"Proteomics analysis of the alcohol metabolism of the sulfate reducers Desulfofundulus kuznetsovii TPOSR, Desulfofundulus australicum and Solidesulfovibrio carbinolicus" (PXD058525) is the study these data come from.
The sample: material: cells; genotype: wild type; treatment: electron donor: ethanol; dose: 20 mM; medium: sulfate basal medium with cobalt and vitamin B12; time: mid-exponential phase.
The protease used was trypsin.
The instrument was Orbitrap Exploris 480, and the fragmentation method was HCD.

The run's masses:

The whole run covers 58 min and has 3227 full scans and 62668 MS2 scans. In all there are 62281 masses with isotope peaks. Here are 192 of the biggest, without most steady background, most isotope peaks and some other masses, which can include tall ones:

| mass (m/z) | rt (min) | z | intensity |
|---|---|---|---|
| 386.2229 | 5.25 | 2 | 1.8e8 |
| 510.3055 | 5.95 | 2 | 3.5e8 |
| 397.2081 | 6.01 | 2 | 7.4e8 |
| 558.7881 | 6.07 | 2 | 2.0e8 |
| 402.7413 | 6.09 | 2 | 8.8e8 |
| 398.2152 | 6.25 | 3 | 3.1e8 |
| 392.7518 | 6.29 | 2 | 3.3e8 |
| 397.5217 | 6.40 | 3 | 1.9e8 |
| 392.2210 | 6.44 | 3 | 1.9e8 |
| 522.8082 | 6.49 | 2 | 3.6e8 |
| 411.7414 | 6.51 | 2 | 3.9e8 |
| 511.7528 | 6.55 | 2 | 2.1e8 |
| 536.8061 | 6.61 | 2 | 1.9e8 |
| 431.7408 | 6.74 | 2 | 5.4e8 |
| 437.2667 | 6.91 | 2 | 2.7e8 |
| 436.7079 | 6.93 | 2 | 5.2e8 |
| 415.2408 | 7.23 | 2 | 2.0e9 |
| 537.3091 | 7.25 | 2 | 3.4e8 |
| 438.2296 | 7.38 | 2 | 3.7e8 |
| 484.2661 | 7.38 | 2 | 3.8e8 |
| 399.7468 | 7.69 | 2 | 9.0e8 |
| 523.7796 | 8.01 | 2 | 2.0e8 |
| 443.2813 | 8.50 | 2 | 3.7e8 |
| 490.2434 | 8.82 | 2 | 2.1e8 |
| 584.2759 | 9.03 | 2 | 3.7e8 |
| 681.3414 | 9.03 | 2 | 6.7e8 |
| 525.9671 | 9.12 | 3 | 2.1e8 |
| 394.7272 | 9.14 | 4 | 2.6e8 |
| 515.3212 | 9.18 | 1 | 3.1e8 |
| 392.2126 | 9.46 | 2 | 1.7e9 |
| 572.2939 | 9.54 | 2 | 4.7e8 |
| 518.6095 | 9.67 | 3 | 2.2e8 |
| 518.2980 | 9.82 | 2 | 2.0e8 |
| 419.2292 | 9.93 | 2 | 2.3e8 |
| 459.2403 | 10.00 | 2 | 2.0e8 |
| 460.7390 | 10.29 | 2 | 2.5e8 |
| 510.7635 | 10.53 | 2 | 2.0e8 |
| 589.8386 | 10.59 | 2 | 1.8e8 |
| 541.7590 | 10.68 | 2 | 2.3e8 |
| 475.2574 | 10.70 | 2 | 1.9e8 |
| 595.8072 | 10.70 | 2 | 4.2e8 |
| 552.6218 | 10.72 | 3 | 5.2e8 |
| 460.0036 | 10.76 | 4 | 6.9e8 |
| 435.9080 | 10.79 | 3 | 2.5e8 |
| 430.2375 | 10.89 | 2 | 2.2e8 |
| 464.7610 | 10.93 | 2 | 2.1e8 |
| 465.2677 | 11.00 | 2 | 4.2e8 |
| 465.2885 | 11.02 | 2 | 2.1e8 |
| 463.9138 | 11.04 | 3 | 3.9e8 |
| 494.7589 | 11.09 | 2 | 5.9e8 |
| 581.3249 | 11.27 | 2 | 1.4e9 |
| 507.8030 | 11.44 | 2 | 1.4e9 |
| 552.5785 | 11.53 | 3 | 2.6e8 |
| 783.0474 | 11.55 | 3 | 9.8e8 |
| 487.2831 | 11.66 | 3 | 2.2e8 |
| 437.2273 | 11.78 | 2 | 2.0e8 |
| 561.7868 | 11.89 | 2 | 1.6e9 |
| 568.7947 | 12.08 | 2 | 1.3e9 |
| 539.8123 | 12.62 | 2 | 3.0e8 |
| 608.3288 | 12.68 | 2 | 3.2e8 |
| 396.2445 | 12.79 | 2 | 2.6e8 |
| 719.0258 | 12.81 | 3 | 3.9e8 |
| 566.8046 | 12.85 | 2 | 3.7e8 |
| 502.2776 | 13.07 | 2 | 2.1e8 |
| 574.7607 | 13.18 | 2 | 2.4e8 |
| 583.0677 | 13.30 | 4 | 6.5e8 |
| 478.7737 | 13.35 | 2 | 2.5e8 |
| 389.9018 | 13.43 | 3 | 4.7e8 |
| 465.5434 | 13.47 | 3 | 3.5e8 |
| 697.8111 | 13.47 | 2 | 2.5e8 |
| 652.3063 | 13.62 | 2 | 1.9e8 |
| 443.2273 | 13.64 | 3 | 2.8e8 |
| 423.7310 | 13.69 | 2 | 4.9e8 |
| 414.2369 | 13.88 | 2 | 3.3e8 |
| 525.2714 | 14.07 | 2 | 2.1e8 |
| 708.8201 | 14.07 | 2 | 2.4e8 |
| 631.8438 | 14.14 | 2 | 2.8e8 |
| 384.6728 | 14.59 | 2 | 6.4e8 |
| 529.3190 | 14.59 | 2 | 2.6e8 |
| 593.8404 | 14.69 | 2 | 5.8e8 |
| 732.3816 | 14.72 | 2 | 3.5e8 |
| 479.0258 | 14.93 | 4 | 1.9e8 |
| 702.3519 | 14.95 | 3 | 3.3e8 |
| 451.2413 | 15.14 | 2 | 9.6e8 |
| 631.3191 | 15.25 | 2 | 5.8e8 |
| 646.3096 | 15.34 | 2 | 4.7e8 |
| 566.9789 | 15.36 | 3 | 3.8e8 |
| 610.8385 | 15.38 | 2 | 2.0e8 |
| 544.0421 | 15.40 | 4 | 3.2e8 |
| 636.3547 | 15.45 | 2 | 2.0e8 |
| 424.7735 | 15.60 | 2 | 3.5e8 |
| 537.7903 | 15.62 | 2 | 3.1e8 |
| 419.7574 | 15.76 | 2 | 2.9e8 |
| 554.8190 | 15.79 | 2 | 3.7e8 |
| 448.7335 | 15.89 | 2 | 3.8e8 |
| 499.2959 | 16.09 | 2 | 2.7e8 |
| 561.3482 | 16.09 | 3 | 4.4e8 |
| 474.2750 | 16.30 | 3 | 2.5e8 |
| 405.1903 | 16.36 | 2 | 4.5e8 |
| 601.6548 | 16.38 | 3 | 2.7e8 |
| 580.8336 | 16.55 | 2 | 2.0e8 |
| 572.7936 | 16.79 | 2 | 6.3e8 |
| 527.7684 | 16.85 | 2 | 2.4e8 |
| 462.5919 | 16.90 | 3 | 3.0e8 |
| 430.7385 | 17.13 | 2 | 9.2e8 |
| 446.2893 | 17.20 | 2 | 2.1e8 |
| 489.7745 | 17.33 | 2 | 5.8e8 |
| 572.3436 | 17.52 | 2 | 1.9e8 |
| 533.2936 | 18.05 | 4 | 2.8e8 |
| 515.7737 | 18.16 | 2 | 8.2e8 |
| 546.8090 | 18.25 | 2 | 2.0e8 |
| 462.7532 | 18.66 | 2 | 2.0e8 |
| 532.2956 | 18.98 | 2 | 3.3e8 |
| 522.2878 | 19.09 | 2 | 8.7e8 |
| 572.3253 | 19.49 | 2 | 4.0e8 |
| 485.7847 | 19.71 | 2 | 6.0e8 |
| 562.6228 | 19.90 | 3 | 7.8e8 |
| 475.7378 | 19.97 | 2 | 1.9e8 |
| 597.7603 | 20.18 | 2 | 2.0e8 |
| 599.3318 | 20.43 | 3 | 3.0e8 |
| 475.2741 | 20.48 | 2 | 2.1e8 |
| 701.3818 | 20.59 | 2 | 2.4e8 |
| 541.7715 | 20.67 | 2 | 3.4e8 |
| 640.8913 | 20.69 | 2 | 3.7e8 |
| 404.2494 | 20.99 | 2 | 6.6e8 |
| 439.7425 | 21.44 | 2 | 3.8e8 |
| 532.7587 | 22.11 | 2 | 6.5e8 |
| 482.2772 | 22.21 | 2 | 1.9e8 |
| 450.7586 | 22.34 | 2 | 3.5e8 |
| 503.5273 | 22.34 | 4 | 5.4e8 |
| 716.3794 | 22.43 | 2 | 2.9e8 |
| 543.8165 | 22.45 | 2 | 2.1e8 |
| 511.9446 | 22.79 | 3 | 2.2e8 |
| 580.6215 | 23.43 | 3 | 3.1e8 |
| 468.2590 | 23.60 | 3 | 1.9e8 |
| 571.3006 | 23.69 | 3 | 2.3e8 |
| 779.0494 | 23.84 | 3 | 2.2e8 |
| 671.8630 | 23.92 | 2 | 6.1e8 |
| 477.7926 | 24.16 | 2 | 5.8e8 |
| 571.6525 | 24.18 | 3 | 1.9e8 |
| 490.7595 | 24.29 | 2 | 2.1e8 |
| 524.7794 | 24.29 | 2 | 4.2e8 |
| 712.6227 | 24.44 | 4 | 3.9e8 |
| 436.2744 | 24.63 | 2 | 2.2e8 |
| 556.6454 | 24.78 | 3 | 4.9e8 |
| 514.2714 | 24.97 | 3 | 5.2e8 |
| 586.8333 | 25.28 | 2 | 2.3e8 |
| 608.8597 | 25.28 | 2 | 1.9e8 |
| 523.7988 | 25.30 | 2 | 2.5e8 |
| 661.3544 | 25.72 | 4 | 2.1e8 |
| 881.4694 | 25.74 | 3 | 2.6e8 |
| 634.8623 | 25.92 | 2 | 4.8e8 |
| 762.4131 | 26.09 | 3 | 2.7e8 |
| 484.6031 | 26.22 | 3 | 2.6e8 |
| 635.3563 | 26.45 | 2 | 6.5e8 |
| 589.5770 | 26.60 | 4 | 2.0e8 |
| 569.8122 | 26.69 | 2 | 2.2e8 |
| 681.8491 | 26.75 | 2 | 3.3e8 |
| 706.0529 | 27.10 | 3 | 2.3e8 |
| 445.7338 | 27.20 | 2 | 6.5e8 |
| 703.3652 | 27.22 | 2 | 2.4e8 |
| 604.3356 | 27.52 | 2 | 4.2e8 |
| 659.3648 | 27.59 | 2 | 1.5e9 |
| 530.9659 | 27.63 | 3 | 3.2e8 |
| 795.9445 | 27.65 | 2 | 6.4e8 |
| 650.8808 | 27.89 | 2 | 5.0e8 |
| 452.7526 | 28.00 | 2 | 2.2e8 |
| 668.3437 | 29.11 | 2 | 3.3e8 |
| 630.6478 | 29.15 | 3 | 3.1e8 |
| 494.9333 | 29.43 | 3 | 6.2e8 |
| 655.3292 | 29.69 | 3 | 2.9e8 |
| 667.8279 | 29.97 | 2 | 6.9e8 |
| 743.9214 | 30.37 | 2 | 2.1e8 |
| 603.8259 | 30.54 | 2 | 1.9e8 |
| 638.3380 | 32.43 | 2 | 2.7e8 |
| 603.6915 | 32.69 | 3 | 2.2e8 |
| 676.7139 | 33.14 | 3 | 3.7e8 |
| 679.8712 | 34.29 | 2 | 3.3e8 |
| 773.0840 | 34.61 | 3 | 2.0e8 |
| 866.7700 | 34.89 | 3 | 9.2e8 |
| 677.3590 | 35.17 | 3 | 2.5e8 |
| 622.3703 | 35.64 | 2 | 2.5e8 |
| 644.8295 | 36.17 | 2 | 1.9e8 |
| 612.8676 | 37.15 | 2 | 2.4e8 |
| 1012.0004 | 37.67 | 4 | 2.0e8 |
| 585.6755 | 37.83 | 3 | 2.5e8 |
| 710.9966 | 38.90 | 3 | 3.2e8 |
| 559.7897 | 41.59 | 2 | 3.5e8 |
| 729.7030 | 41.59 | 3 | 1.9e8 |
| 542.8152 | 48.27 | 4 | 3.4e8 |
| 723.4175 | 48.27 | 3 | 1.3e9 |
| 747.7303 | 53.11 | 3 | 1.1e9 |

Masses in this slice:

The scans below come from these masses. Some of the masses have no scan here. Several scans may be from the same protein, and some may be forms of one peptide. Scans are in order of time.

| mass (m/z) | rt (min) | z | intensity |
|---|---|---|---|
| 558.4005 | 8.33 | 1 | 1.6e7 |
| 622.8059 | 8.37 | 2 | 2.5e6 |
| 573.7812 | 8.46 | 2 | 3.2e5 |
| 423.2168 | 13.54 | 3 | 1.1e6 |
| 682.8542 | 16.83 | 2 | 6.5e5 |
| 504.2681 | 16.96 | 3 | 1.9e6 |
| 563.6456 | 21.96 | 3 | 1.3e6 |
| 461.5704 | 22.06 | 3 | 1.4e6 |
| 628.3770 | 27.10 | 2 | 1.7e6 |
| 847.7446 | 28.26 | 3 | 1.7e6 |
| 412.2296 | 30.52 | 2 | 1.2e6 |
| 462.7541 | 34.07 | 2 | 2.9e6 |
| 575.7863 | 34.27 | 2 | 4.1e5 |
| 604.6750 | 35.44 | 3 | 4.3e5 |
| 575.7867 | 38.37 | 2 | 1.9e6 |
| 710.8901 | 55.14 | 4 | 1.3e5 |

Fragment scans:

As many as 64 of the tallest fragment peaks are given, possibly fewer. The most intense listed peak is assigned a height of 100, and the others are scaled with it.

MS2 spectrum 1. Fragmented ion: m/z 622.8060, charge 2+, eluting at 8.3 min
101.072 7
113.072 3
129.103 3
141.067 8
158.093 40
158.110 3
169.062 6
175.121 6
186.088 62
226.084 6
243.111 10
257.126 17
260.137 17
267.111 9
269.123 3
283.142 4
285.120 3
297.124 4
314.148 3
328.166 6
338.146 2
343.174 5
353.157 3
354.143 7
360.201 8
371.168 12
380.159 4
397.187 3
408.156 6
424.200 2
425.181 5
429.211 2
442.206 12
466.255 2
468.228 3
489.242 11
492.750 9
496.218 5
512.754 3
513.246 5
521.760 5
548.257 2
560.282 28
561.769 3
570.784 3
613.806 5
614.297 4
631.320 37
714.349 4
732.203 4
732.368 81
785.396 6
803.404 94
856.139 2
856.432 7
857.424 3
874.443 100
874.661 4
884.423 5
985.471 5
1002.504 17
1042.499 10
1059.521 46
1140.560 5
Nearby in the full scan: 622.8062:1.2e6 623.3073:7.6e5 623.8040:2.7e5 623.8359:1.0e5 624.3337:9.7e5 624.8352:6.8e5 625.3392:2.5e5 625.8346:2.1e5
What each peak is: 175.121 -> y1 +R; 360.201 -> y3 +NA; 489.242 -> y4 +E; 560.282 -> y5 +A; 631.320 -> y6 +A; 732.368 -> y7 +T; 803.404 -> y8 +A; 874.443 -> y9 +A; 1002.504 -> y10 +Q; 1059.521 -> y11 +G; 186.088 -> b2 +NA; 243.111 -> b3 +G; 371.168 -> b4 +Q; 442.206 -> b5 +A; 513.246 -> b6 +A; 614.297 -> b7 +T; 343.174 -> y3-NH3; 714.349 -> y7-H2O; 785.396 -> y8-H2O; 856.432 -> y9-H2O; 857.424 -> y9-NH3; 429.211 -> y9-NH3++; 985.471 -> y10-NH3; 492.750 -> y10-H2O++; 1042.499 -> y11-NH3; 169.062 -> b2-NH3; 226.084 -> b3-NH3; 353.157 -> b4-H2O; 354.143 -> b4-NH3; 424.200 -> b5-H2O; 425.181 -> b5-NH3; 496.218 -> b6-NH3; 158.093 -> a2; 613.806 -> parent-H2O++; 257.126 -> int. AGQ; 328.166 -> int. AGQA; 101.072 -> Q immonium
Best candidate: NAGQAATAAENAR
Match probability: 0.99
Other possibilities: nothing close
From: Methyl-accepting chemotaxis protein (C3Y92_15340, A0A4P6HSY1, Solidesulfovibrio carbinolicus)

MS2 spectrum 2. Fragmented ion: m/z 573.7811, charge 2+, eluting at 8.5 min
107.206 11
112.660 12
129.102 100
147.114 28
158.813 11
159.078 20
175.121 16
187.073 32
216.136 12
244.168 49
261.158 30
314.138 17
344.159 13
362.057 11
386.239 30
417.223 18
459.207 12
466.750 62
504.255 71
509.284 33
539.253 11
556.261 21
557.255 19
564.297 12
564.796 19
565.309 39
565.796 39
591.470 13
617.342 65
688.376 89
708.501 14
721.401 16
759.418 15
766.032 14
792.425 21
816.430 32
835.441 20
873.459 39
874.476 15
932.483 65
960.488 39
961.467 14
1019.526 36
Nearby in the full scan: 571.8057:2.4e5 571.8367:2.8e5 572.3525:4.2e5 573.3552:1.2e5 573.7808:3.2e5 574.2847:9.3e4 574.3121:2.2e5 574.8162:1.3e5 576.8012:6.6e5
What each peak is: 175.121 -> y1 +R; 417.223 -> y5; 504.255 -> y6 +S; 617.342 -> y7 +L; 688.376 -> y8 +A; 759.418 -> y9 +A; 816.430 -> y10 +G; 873.459 -> y11 +G; 960.488 -> y12 +S; 187.073 -> b2 +GE; 159.078 -> a2
Best candidate: GESGGAALSAGGGR
Match probability: 0.99
Other possibilities: nothing close
From: Methyl-accepting chemotaxis protein (C3Y92_15340, A0A4P6HSY1, Solidesulfovibrio carbinolicus)

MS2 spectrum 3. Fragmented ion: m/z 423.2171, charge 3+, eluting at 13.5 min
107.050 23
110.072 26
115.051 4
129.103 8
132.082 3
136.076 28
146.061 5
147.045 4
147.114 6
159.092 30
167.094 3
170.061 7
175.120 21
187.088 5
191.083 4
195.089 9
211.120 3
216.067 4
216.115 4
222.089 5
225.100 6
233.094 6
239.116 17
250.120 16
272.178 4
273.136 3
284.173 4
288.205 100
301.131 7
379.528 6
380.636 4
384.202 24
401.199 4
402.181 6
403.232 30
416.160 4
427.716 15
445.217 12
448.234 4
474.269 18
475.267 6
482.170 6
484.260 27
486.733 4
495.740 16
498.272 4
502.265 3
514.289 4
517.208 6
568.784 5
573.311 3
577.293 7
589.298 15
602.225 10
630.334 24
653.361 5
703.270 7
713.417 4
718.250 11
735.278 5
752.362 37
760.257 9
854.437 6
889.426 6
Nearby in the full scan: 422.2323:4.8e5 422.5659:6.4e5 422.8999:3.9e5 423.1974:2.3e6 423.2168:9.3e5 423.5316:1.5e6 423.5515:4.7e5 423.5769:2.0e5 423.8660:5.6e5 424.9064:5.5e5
What each peak is: 175.120 -> y1 +R; 573.311 -> y5; 630.334 -> y6 +G; 384.202 -> y7++ +H; 854.437 -> y8 +S; 427.716 -> y8++; 484.260 -> y9++ +L; 577.293 -> y10++ +W; 115.051 -> b2 +GG; 301.131 -> b3 +W; 568.784 -> y10-NH3++; 273.136 -> a3; 110.072 -> H immonium; 159.092 -> W immonium
Best candidate: GGWLSHGQGVNR
Match probability: 0.99
Other possibilities: nothing close
From: Molybdopterin oxidoreductase (C3Y92_09795, A0A4P6HN99, Solidesulfovibrio carbinolicus)
Probable second peptide in the scan: NYTHYDADIR [z=3] - 288.205 -> y2; 403.232 -> y3; 474.269 -> y4; 589.298 -> y5; 752.362 -> y6; 889.426 -> y7

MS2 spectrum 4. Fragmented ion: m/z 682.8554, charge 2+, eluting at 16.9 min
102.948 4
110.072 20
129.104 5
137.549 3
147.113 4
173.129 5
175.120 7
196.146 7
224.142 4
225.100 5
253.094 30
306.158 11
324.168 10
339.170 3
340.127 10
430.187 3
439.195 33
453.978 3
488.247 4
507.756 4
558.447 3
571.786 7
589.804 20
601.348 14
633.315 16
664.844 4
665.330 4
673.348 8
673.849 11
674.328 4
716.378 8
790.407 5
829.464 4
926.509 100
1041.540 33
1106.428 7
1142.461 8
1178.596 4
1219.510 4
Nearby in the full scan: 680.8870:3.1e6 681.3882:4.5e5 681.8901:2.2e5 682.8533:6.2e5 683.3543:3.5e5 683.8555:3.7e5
What each peak is: 175.120 -> y1 +R; 601.348 -> y5; 716.378 -> y6 +D; 829.464 -> y7 +L; 926.509 -> y8 +P; 1041.540 -> y9 +D; 1178.596 -> y10 +H; 589.804 -> y10++; 633.315 -> y11++ +S; 324.168 -> b3 +VSH; 439.195 -> b4 +D; 306.158 -> b3-H2O; 673.849 -> parent-H2O++; 674.328 -> parent-NH3++; 225.100 -> int. SH; 253.094 -> int. HD; 340.127 -> int. SHD; 110.072 -> H immonium
Best candidate: VSHDPLDLQNAR
Match probability: 0.99
Other possibilities: nothing close
From: Molybdopterin oxidoreductase (C3Y92_09795, A0A4P6HN99, Solidesulfovibrio carbinolicus)

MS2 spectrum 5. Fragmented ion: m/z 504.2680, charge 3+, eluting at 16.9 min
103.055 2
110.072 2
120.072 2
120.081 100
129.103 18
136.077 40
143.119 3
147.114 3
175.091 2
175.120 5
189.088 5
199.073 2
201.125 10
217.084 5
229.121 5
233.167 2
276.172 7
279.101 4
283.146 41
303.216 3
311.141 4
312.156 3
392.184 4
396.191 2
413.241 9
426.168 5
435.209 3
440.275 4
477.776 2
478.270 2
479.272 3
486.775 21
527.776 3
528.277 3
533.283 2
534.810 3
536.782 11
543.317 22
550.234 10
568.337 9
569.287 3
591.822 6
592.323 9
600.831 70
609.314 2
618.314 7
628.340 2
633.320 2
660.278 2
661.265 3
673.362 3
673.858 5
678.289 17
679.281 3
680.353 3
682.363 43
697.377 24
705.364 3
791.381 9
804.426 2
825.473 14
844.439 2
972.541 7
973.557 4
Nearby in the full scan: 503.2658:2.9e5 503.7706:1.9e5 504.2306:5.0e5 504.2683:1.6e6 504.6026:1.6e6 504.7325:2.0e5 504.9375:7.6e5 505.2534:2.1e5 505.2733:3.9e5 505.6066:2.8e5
What each peak is: 147.114 -> y1 +K; 303.216 -> y2 +R; 440.275 -> y3 +H; 568.337 -> y4 +Q; 697.377 -> y5 +E; 825.473 -> y6 +K; 413.241 -> y6++; 972.541 -> y7 +F; 486.775 -> y7++; 543.317 -> y8++ +L; 600.831 -> y9++ +D; 682.363 -> y10++ +Y; 311.141 -> b2 +FY; 426.168 -> b3 +D; 129.103 -> y1-H2O; 680.353 -> y5-NH3; 591.822 -> y9-H2O++; 592.323 -> y9-NH3++; 673.362 -> y10-H2O++; 283.146 -> a2; 201.125 -> int. DL-CO; 229.121 -> int. DL; 276.172 -> int. FK; 279.101 -> int. YD; 392.184 -> int. YDL; 110.072 -> H immonium; 120.081 -> F immonium; 136.077 -> Y immonium; 673.858 -> y10-H2O++ 13C
Best candidate: FYDLFKEQHRK
Match probability: 0.99
Other possibilities: nothing close
From: DUF47 domain-containing protein (C3Y92_16160, A0A4P6HR40, Solidesulfovibrio carbinolicus)

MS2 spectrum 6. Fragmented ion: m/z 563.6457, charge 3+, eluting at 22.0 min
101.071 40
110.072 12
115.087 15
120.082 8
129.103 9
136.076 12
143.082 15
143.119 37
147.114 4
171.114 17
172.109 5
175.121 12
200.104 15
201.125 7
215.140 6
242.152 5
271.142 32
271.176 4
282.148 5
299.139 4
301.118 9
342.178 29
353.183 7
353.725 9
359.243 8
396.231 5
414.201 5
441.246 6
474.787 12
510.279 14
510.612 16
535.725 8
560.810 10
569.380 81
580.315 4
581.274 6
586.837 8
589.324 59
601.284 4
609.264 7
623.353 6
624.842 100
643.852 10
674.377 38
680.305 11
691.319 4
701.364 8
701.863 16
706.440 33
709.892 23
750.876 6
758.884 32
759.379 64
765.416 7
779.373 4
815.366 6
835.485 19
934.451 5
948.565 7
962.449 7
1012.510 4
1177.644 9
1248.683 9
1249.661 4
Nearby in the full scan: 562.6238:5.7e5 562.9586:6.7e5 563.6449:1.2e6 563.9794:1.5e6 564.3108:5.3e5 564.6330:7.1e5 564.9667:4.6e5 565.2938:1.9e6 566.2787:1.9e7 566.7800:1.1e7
What each peak is: 175.121 -> y1 +R; 359.243 -> y3 +AL; 569.380 -> y5 +PI; 706.440 -> y6 +H; 353.725 -> y6++; 835.485 -> y7 +E; 948.565 -> y8 +L; 474.787 -> y8++; 560.810 -> y10++ +GD; 1177.644 -> y11 +G; 589.324 -> y11++; 1248.683 -> y12 +A; 624.842 -> y12++; 674.377 -> y13++ +V; 709.892 -> y14++ +A; 143.082 -> b2 +AA; 271.142 -> b3 +Q; 342.178 -> b4 +A; 441.246 -> b5 +V; 701.364 -> b15++; 271.176 -> y2-NH3; 580.315 -> y11-H2O++; 765.416 -> y15-NH3++; 115.087 -> a2; 143.119 -> int. AV-CO; 171.114 -> int. AV; 172.109 -> int. AQ-CO; 200.104 -> int. AQ; 242.152 -> int. AVA; 301.118 -> int. AGGD; 101.071 -> Q immonium; 110.072 -> H immonium
Best candidate: AAQAVAGGDLEHPIALR
Match probability: 0.99
Other possibilities: nothing close
From: Methyl-accepting chemotaxis protein (C3Y92_15340, A0A4P6HSY1, Solidesulfovibrio carbinolicus)

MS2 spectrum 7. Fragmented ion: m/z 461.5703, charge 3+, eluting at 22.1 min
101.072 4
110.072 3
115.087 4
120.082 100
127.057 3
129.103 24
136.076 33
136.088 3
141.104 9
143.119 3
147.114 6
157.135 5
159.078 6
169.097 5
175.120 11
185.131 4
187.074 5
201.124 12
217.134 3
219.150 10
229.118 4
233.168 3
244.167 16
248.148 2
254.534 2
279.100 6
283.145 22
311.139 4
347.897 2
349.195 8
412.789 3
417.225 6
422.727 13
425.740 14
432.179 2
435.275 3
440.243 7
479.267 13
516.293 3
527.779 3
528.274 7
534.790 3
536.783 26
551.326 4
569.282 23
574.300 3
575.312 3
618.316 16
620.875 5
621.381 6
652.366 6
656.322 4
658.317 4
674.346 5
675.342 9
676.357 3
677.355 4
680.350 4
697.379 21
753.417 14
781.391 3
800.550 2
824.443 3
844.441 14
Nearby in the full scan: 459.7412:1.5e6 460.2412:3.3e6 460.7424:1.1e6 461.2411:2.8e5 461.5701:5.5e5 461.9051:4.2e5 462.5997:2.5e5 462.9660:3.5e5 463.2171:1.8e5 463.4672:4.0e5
Compared with scan 5, this peptide measures about 128.09 Da lighter. Shared peaks include that scan's b2. Moved by the same mass, divided by the ion's charge: that scan's y2 to 175.120 (y1 here), y4 to 440.243 (y3 here), y5 to 569.282 (y4 here), y6 to 697.379 (y5 here), y6++ to 349.195 (y5++ here).
What each peak is: 175.120 -> y1 +R; 440.243 -> y3 +QH; 569.282 -> y4 +E; 697.379 -> y5 +K; 349.195 -> y5++; 844.441 -> y6 +F; 422.727 -> y6++; 479.267 -> y7++ +L; 536.783 -> y8++ +D; 618.316 -> y9++ +Y; 311.139 -> b2 +FY; 680.350 -> y5-NH3; 527.779 -> y8-H2O++; 528.274 -> y8-NH3++; 283.145 -> a2; 201.124 -> int. DL-CO; 229.118 -> int. DL; 279.100 -> int. YD; 101.072 -> Q immonium; 110.072 -> H immonium; 120.082 -> F immonium; 136.076 -> Y immonium
Best candidate: FYDLFKEQHR
Match probability: 0.99
Other possibilities: nothing close
From: DUF47 domain-containing protein (C3Y92_16160, A0A4P6HR40, Solidesulfovibrio carbinolicus)

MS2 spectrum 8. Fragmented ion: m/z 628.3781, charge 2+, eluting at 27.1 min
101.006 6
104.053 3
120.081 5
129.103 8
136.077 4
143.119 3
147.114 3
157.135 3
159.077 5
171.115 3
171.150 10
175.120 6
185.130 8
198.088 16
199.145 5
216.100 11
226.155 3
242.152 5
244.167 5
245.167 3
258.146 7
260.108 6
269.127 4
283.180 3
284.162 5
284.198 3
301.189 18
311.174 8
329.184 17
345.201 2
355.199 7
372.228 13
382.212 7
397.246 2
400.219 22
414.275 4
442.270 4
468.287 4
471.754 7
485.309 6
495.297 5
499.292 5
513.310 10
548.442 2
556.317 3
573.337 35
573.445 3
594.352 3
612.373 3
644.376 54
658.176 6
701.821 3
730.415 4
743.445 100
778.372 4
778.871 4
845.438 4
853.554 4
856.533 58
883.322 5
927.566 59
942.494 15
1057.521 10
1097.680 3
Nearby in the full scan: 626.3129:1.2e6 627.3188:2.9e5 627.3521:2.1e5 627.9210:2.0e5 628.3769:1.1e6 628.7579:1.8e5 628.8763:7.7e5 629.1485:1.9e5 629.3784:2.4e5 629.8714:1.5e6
What each peak is: 175.120 -> y1 +R; 573.337 -> y5; 644.376 -> y6 +A; 743.445 -> y7 +V; 372.228 -> y7++; 856.533 -> y8 +I; 927.566 -> y9 +A; 1097.680 -> y11 +GL; 159.077 -> b2 +AS; 216.100 -> b3 +G; 329.184 -> b4 +L; 400.219 -> b5 +A; 513.310 -> b6 +I; 612.373 -> b7 +V; 556.317 -> y5-NH3; 198.088 -> b3-H2O; 311.174 -> b4-H2O; 382.212 -> b5-H2O; 495.297 -> b6-H2O; 301.189 -> a4; 485.309 -> a6; 143.119 -> int. GL-CO; 157.135 -> int. LA-CO; 171.115 -> int. GL; 185.130 -> int. LA; 242.152 -> int. GLA; 258.146 -> int. SGL; 284.198 -> int. AIV
Best candidate: ASGLAIVAPITSR
Match probability: 0.99
Other possibilities: nothing close
From: mRNA-degrading endonuclease (C3Y92_15170, A0A4P6HP27, Solidesulfovibrio carbinolicus)

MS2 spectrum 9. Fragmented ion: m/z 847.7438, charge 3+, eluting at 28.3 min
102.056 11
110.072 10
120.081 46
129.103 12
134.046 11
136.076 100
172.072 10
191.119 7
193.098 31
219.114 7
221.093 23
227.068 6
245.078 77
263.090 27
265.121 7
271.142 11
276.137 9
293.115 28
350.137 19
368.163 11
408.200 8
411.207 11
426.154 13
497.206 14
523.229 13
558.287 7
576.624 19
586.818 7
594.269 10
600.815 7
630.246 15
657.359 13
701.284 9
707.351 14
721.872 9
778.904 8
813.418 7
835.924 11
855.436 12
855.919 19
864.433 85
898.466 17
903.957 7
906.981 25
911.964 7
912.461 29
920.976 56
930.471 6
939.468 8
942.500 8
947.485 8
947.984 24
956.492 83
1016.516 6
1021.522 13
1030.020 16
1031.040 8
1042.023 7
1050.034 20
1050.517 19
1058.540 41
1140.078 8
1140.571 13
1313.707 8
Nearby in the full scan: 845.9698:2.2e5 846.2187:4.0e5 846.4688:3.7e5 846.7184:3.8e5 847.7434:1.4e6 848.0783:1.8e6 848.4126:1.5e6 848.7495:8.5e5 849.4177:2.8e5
What each peak is: no ion series assigned
Best candidate: none found

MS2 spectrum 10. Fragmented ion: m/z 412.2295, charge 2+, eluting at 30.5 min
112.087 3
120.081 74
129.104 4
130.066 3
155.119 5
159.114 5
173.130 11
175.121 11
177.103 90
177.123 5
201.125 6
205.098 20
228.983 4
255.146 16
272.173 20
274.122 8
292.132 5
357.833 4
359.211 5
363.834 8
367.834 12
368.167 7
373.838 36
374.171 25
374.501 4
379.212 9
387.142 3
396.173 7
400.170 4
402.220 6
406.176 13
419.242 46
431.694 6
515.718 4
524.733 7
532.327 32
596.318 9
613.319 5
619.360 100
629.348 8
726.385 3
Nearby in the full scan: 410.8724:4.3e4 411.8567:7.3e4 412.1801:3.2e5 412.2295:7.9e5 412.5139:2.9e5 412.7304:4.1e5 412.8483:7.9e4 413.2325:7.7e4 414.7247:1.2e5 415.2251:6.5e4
What each peak is: 175.121 -> y1 +R; 272.173 -> y2 +P; 419.242 -> y3 +F; 532.327 -> y4 +L; 619.360 -> y5 +S; 205.098 -> b2 +GF; 292.132 -> b3 +S; 255.146 -> y2-NH3; 402.220 -> y3-NH3; 274.122 -> b3-H2O; 177.103 -> a2; 173.130 -> int. SL-CO; 201.125 -> int. SL; 112.087 -> R-NH3 immonium; 120.081 -> F immonium
Best candidate: GFSLFPR
Match probability: 0.99
Other possibilities: nothing close
From: DUF47 domain-containing protein (C3Y92_16160, A0A4P6HR40, Solidesulfovibrio carbinolicus)

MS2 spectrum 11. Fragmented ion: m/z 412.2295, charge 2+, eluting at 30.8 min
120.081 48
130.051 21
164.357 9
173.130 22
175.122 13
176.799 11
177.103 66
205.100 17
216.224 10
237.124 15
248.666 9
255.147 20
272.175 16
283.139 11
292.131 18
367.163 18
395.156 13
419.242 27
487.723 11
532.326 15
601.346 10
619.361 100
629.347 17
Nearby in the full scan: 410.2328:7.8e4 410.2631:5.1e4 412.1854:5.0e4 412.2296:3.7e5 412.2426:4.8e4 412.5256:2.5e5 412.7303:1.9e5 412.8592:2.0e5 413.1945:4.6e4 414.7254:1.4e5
Same precursor as scan 10 and at about the same time. The peaks in common include scan 10's b2, b3, y1, y2, y3, y4 and y5.
What each peak is: 175.122 -> y1 +R; 272.175 -> y2 +P; 419.242 -> y3 +F; 532.326 -> y4 +L; 619.361 -> y5 +S; 205.100 -> b2 +GF; 292.131 -> b3 +S; 255.147 -> y2-NH3; 601.346 -> y5-H2O; 177.103 -> a2; 120.081 -> F immonium
Best candidate: GFSLFPR
Match probability: 0.99
Other possibilities: nothing close
From: DUF47 domain-containing protein (C3Y92_16160, A0A4P6HR40, Solidesulfovibrio carbinolicus)

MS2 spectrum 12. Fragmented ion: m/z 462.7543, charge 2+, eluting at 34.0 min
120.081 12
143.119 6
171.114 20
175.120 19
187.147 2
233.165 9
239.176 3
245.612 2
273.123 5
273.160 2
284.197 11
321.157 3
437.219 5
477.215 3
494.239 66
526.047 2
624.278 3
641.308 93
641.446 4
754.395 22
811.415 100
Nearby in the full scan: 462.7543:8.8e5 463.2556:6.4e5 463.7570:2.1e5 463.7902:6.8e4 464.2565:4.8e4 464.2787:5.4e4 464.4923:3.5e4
What each peak is: 175.120 -> y1 +R; 437.219 -> y3 +FD; 494.239 -> y4 +G; 641.308 -> y5 +F; 321.157 -> y5++; 754.395 -> y6 +L; 811.415 -> y7 +G; 171.114 -> b2 +IG; 284.197 -> b3 +L; 273.123 -> y2-NH3; 477.215 -> y4-NH3; 624.278 -> y5-NH3; 143.119 -> a2; 120.081 -> F immonium
Best candidate: IGLFGFDR
Match probability: 0.99
Other possibilities: nothing close
From: DUF47 domain-containing protein (C3Y92_16160, A0A4P6HR40, Solidesulfovibrio carbinolicus)

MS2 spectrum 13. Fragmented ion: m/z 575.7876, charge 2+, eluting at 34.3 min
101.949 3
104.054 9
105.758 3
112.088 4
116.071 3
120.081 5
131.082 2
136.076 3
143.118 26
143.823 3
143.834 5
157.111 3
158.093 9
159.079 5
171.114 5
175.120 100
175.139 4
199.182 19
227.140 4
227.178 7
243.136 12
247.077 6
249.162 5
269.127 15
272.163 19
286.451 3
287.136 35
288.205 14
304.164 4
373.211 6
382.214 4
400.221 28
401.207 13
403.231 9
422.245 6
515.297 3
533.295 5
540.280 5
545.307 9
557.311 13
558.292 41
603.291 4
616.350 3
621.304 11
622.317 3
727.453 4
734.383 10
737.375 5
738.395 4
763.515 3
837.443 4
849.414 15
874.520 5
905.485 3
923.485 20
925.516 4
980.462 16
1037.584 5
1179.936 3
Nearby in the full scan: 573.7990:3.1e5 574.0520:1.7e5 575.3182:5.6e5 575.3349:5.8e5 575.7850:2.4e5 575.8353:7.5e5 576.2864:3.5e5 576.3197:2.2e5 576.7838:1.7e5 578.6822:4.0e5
What each peak is: 175.120 -> y1 +R; 304.164 -> y2 +E; 403.231 -> y3 +V; 621.304 -> y5 +M[+15.9949]A; 980.462 -> y8 +LMD; 171.114 -> b2 +LG; 157.111 -> y1-H2O; 158.093 -> y1-NH3; 287.136 -> y2-NH3; 557.311 -> y5-CH4SO; 603.291 -> y5-H2O; 143.118 -> a2; 104.054 -> M immonium; 112.088 -> R-NH3 immonium
Best candidate: LGLMDM[+15.9949]AVER
Match probability: 0.60
Other possibilities: nothing close
From: Pyridoxal 5'-phosphate synthase subunit PdxT (pdxT, A0A1M6LFU8, Desulfofundulus thermosubterraneus), if the peptide is right

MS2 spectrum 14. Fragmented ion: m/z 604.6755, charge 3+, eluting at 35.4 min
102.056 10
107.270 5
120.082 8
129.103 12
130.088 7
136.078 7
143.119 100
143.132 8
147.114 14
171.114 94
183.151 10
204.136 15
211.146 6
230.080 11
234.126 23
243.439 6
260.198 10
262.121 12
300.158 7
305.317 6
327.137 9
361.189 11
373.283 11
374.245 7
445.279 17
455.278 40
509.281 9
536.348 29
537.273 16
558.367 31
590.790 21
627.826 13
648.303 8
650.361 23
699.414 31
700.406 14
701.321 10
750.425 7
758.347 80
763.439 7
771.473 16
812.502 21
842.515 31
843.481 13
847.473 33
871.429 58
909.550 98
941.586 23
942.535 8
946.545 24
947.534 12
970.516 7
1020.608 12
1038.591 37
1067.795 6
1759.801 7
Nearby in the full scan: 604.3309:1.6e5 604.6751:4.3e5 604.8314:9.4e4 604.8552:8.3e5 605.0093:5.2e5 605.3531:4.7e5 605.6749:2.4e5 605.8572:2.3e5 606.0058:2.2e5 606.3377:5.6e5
What each peak is: 147.114 -> y1 +K; 204.136 -> y2 +G; 374.245 -> y4 +GI; 445.279 -> y5 +A; 558.367 -> y6 +I; 771.473 -> y8 +NV; 842.515 -> y9 +A; 941.586 -> y10 +V; 701.321 -> b7; 758.347 -> b8 +G; 871.429 -> b9 +I; 970.516 -> b10 +V; 627.826 -> b13++ +ANV; 129.103 -> y1-H2O; 130.088 -> y1-NH3; 847.473 -> y18-NH3++; 102.056 -> E immonium
Best candidate: TRAEDGAGIVANVIAGIGK
Match probability: 0.99
Other possibilities: nothing close
From: Methyl-accepting chemotaxis protein (C3Y92_15340, A0A4P6HSY1, Solidesulfovibrio carbinolicus)
Probable second peptide in the scan: AVEPLYYIIK [z=2] - 171.114 -> b2; 260.198 -> y2; 300.158 -> b3; 373.283 -> y3; 536.348 -> y4; 699.414 -> y5; 909.550 -> y7; 1038.591 -> y8

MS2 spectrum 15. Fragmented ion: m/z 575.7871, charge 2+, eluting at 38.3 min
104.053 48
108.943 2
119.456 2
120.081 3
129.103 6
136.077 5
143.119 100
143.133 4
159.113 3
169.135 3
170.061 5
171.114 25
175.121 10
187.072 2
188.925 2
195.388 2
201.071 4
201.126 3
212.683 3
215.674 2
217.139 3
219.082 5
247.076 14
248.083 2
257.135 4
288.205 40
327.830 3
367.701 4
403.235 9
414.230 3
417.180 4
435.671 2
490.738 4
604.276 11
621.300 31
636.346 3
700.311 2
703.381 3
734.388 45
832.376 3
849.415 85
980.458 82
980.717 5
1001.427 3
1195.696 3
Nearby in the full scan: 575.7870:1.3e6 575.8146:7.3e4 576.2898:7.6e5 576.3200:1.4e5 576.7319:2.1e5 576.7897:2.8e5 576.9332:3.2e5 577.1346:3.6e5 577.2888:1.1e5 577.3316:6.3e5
What each peak is: no ion series assigned
Best candidate: not identified

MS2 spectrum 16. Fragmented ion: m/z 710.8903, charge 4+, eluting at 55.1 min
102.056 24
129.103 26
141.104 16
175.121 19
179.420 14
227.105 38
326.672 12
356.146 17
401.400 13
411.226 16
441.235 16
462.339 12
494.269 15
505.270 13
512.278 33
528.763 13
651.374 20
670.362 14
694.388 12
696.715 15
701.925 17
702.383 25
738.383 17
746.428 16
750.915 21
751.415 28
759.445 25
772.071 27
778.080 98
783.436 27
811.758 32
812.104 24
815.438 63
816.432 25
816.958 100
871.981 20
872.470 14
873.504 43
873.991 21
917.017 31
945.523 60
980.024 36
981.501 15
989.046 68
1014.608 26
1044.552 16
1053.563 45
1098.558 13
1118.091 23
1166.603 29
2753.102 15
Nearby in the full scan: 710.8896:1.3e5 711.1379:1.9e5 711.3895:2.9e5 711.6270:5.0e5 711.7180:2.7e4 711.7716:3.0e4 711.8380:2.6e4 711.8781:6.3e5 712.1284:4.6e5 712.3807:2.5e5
What each peak is: no ion series assigned
Best candidate: unidentified

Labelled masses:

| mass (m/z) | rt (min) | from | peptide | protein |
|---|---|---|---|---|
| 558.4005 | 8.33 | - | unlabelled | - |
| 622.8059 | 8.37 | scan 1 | NAGQAATAAENAR | Methyl-accepting chemotaxis protein (A0A4P6HSY1) |
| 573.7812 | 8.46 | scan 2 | GESGGAALSAGGGR | Methyl-accepting chemotaxis protein (A0A4P6HSY1) |
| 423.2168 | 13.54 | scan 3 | GGWLSHGQGVNR | Molybdopterin oxidoreductase (A0A4P6HN99) |
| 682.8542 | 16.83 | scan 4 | VSHDPLDLQNAR | Molybdopterin oxidoreductase (A0A4P6HN99) |
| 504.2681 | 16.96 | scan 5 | FYDLFKEQHRK | DUF47 domain-containing protein (A0A4P6HR40) |
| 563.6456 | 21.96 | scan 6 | AAQAVAGGDLEHPIALR | Methyl-accepting chemotaxis protein (A0A4P6HSY1) |
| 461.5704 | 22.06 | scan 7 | FYDLFKEQHR | DUF47 domain-containing protein (A0A4P6HR40) |
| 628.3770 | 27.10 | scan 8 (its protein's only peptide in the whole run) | ASGLAIVAPITSR | mRNA-degrading endonuclease (A0A4P6HP27) (rests on one peptide) |
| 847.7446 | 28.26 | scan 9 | unlabelled | - |
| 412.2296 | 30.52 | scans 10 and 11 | GFSLFPR | DUF47 domain-containing protein (A0A4P6HR40) |
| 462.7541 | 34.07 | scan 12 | IGLFGFDR | DUF47 domain-containing protein (A0A4P6HR40) |
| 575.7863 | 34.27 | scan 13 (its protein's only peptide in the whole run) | LGLMDM[+15.9949]AVER (uncertain) | pdxT, if the peptide is right (rests on one peptide) |
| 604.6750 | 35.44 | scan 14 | TRAEDGAGIVANVIAGIGK | Methyl-accepting chemotaxis protein (A0A4P6HSY1) |
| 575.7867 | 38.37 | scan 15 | unlabelled | - |
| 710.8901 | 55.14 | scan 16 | unlabelled | - |

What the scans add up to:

- Scans 1, 2, 6 and 14: 4 peptides of Methyl-accepting chemotaxis protein (C3Y92_15340, A0A4P6HSY1, Solidesulfovibrio carbinolicus). These scans cover residues 358-374, 495-526 and 718-731 of its 739 residues.
- Scans 3 and 4: 2 peptides of Molybdopterin oxidoreductase (C3Y92_09795, A0A4P6HN99, Solidesulfovibrio carbinolicus). These scans cover residues 162-173 and 623-634 of its 660 residues.
- Scans 5, 7, 10, 11 and 12: 4 peptides of DUF47 domain-containing protein (C3Y92_16160, A0A4P6HR40, Solidesulfovibrio carbinolicus). These scans cover residues 2-8, 12-22 and 99-106 of its 211 residues.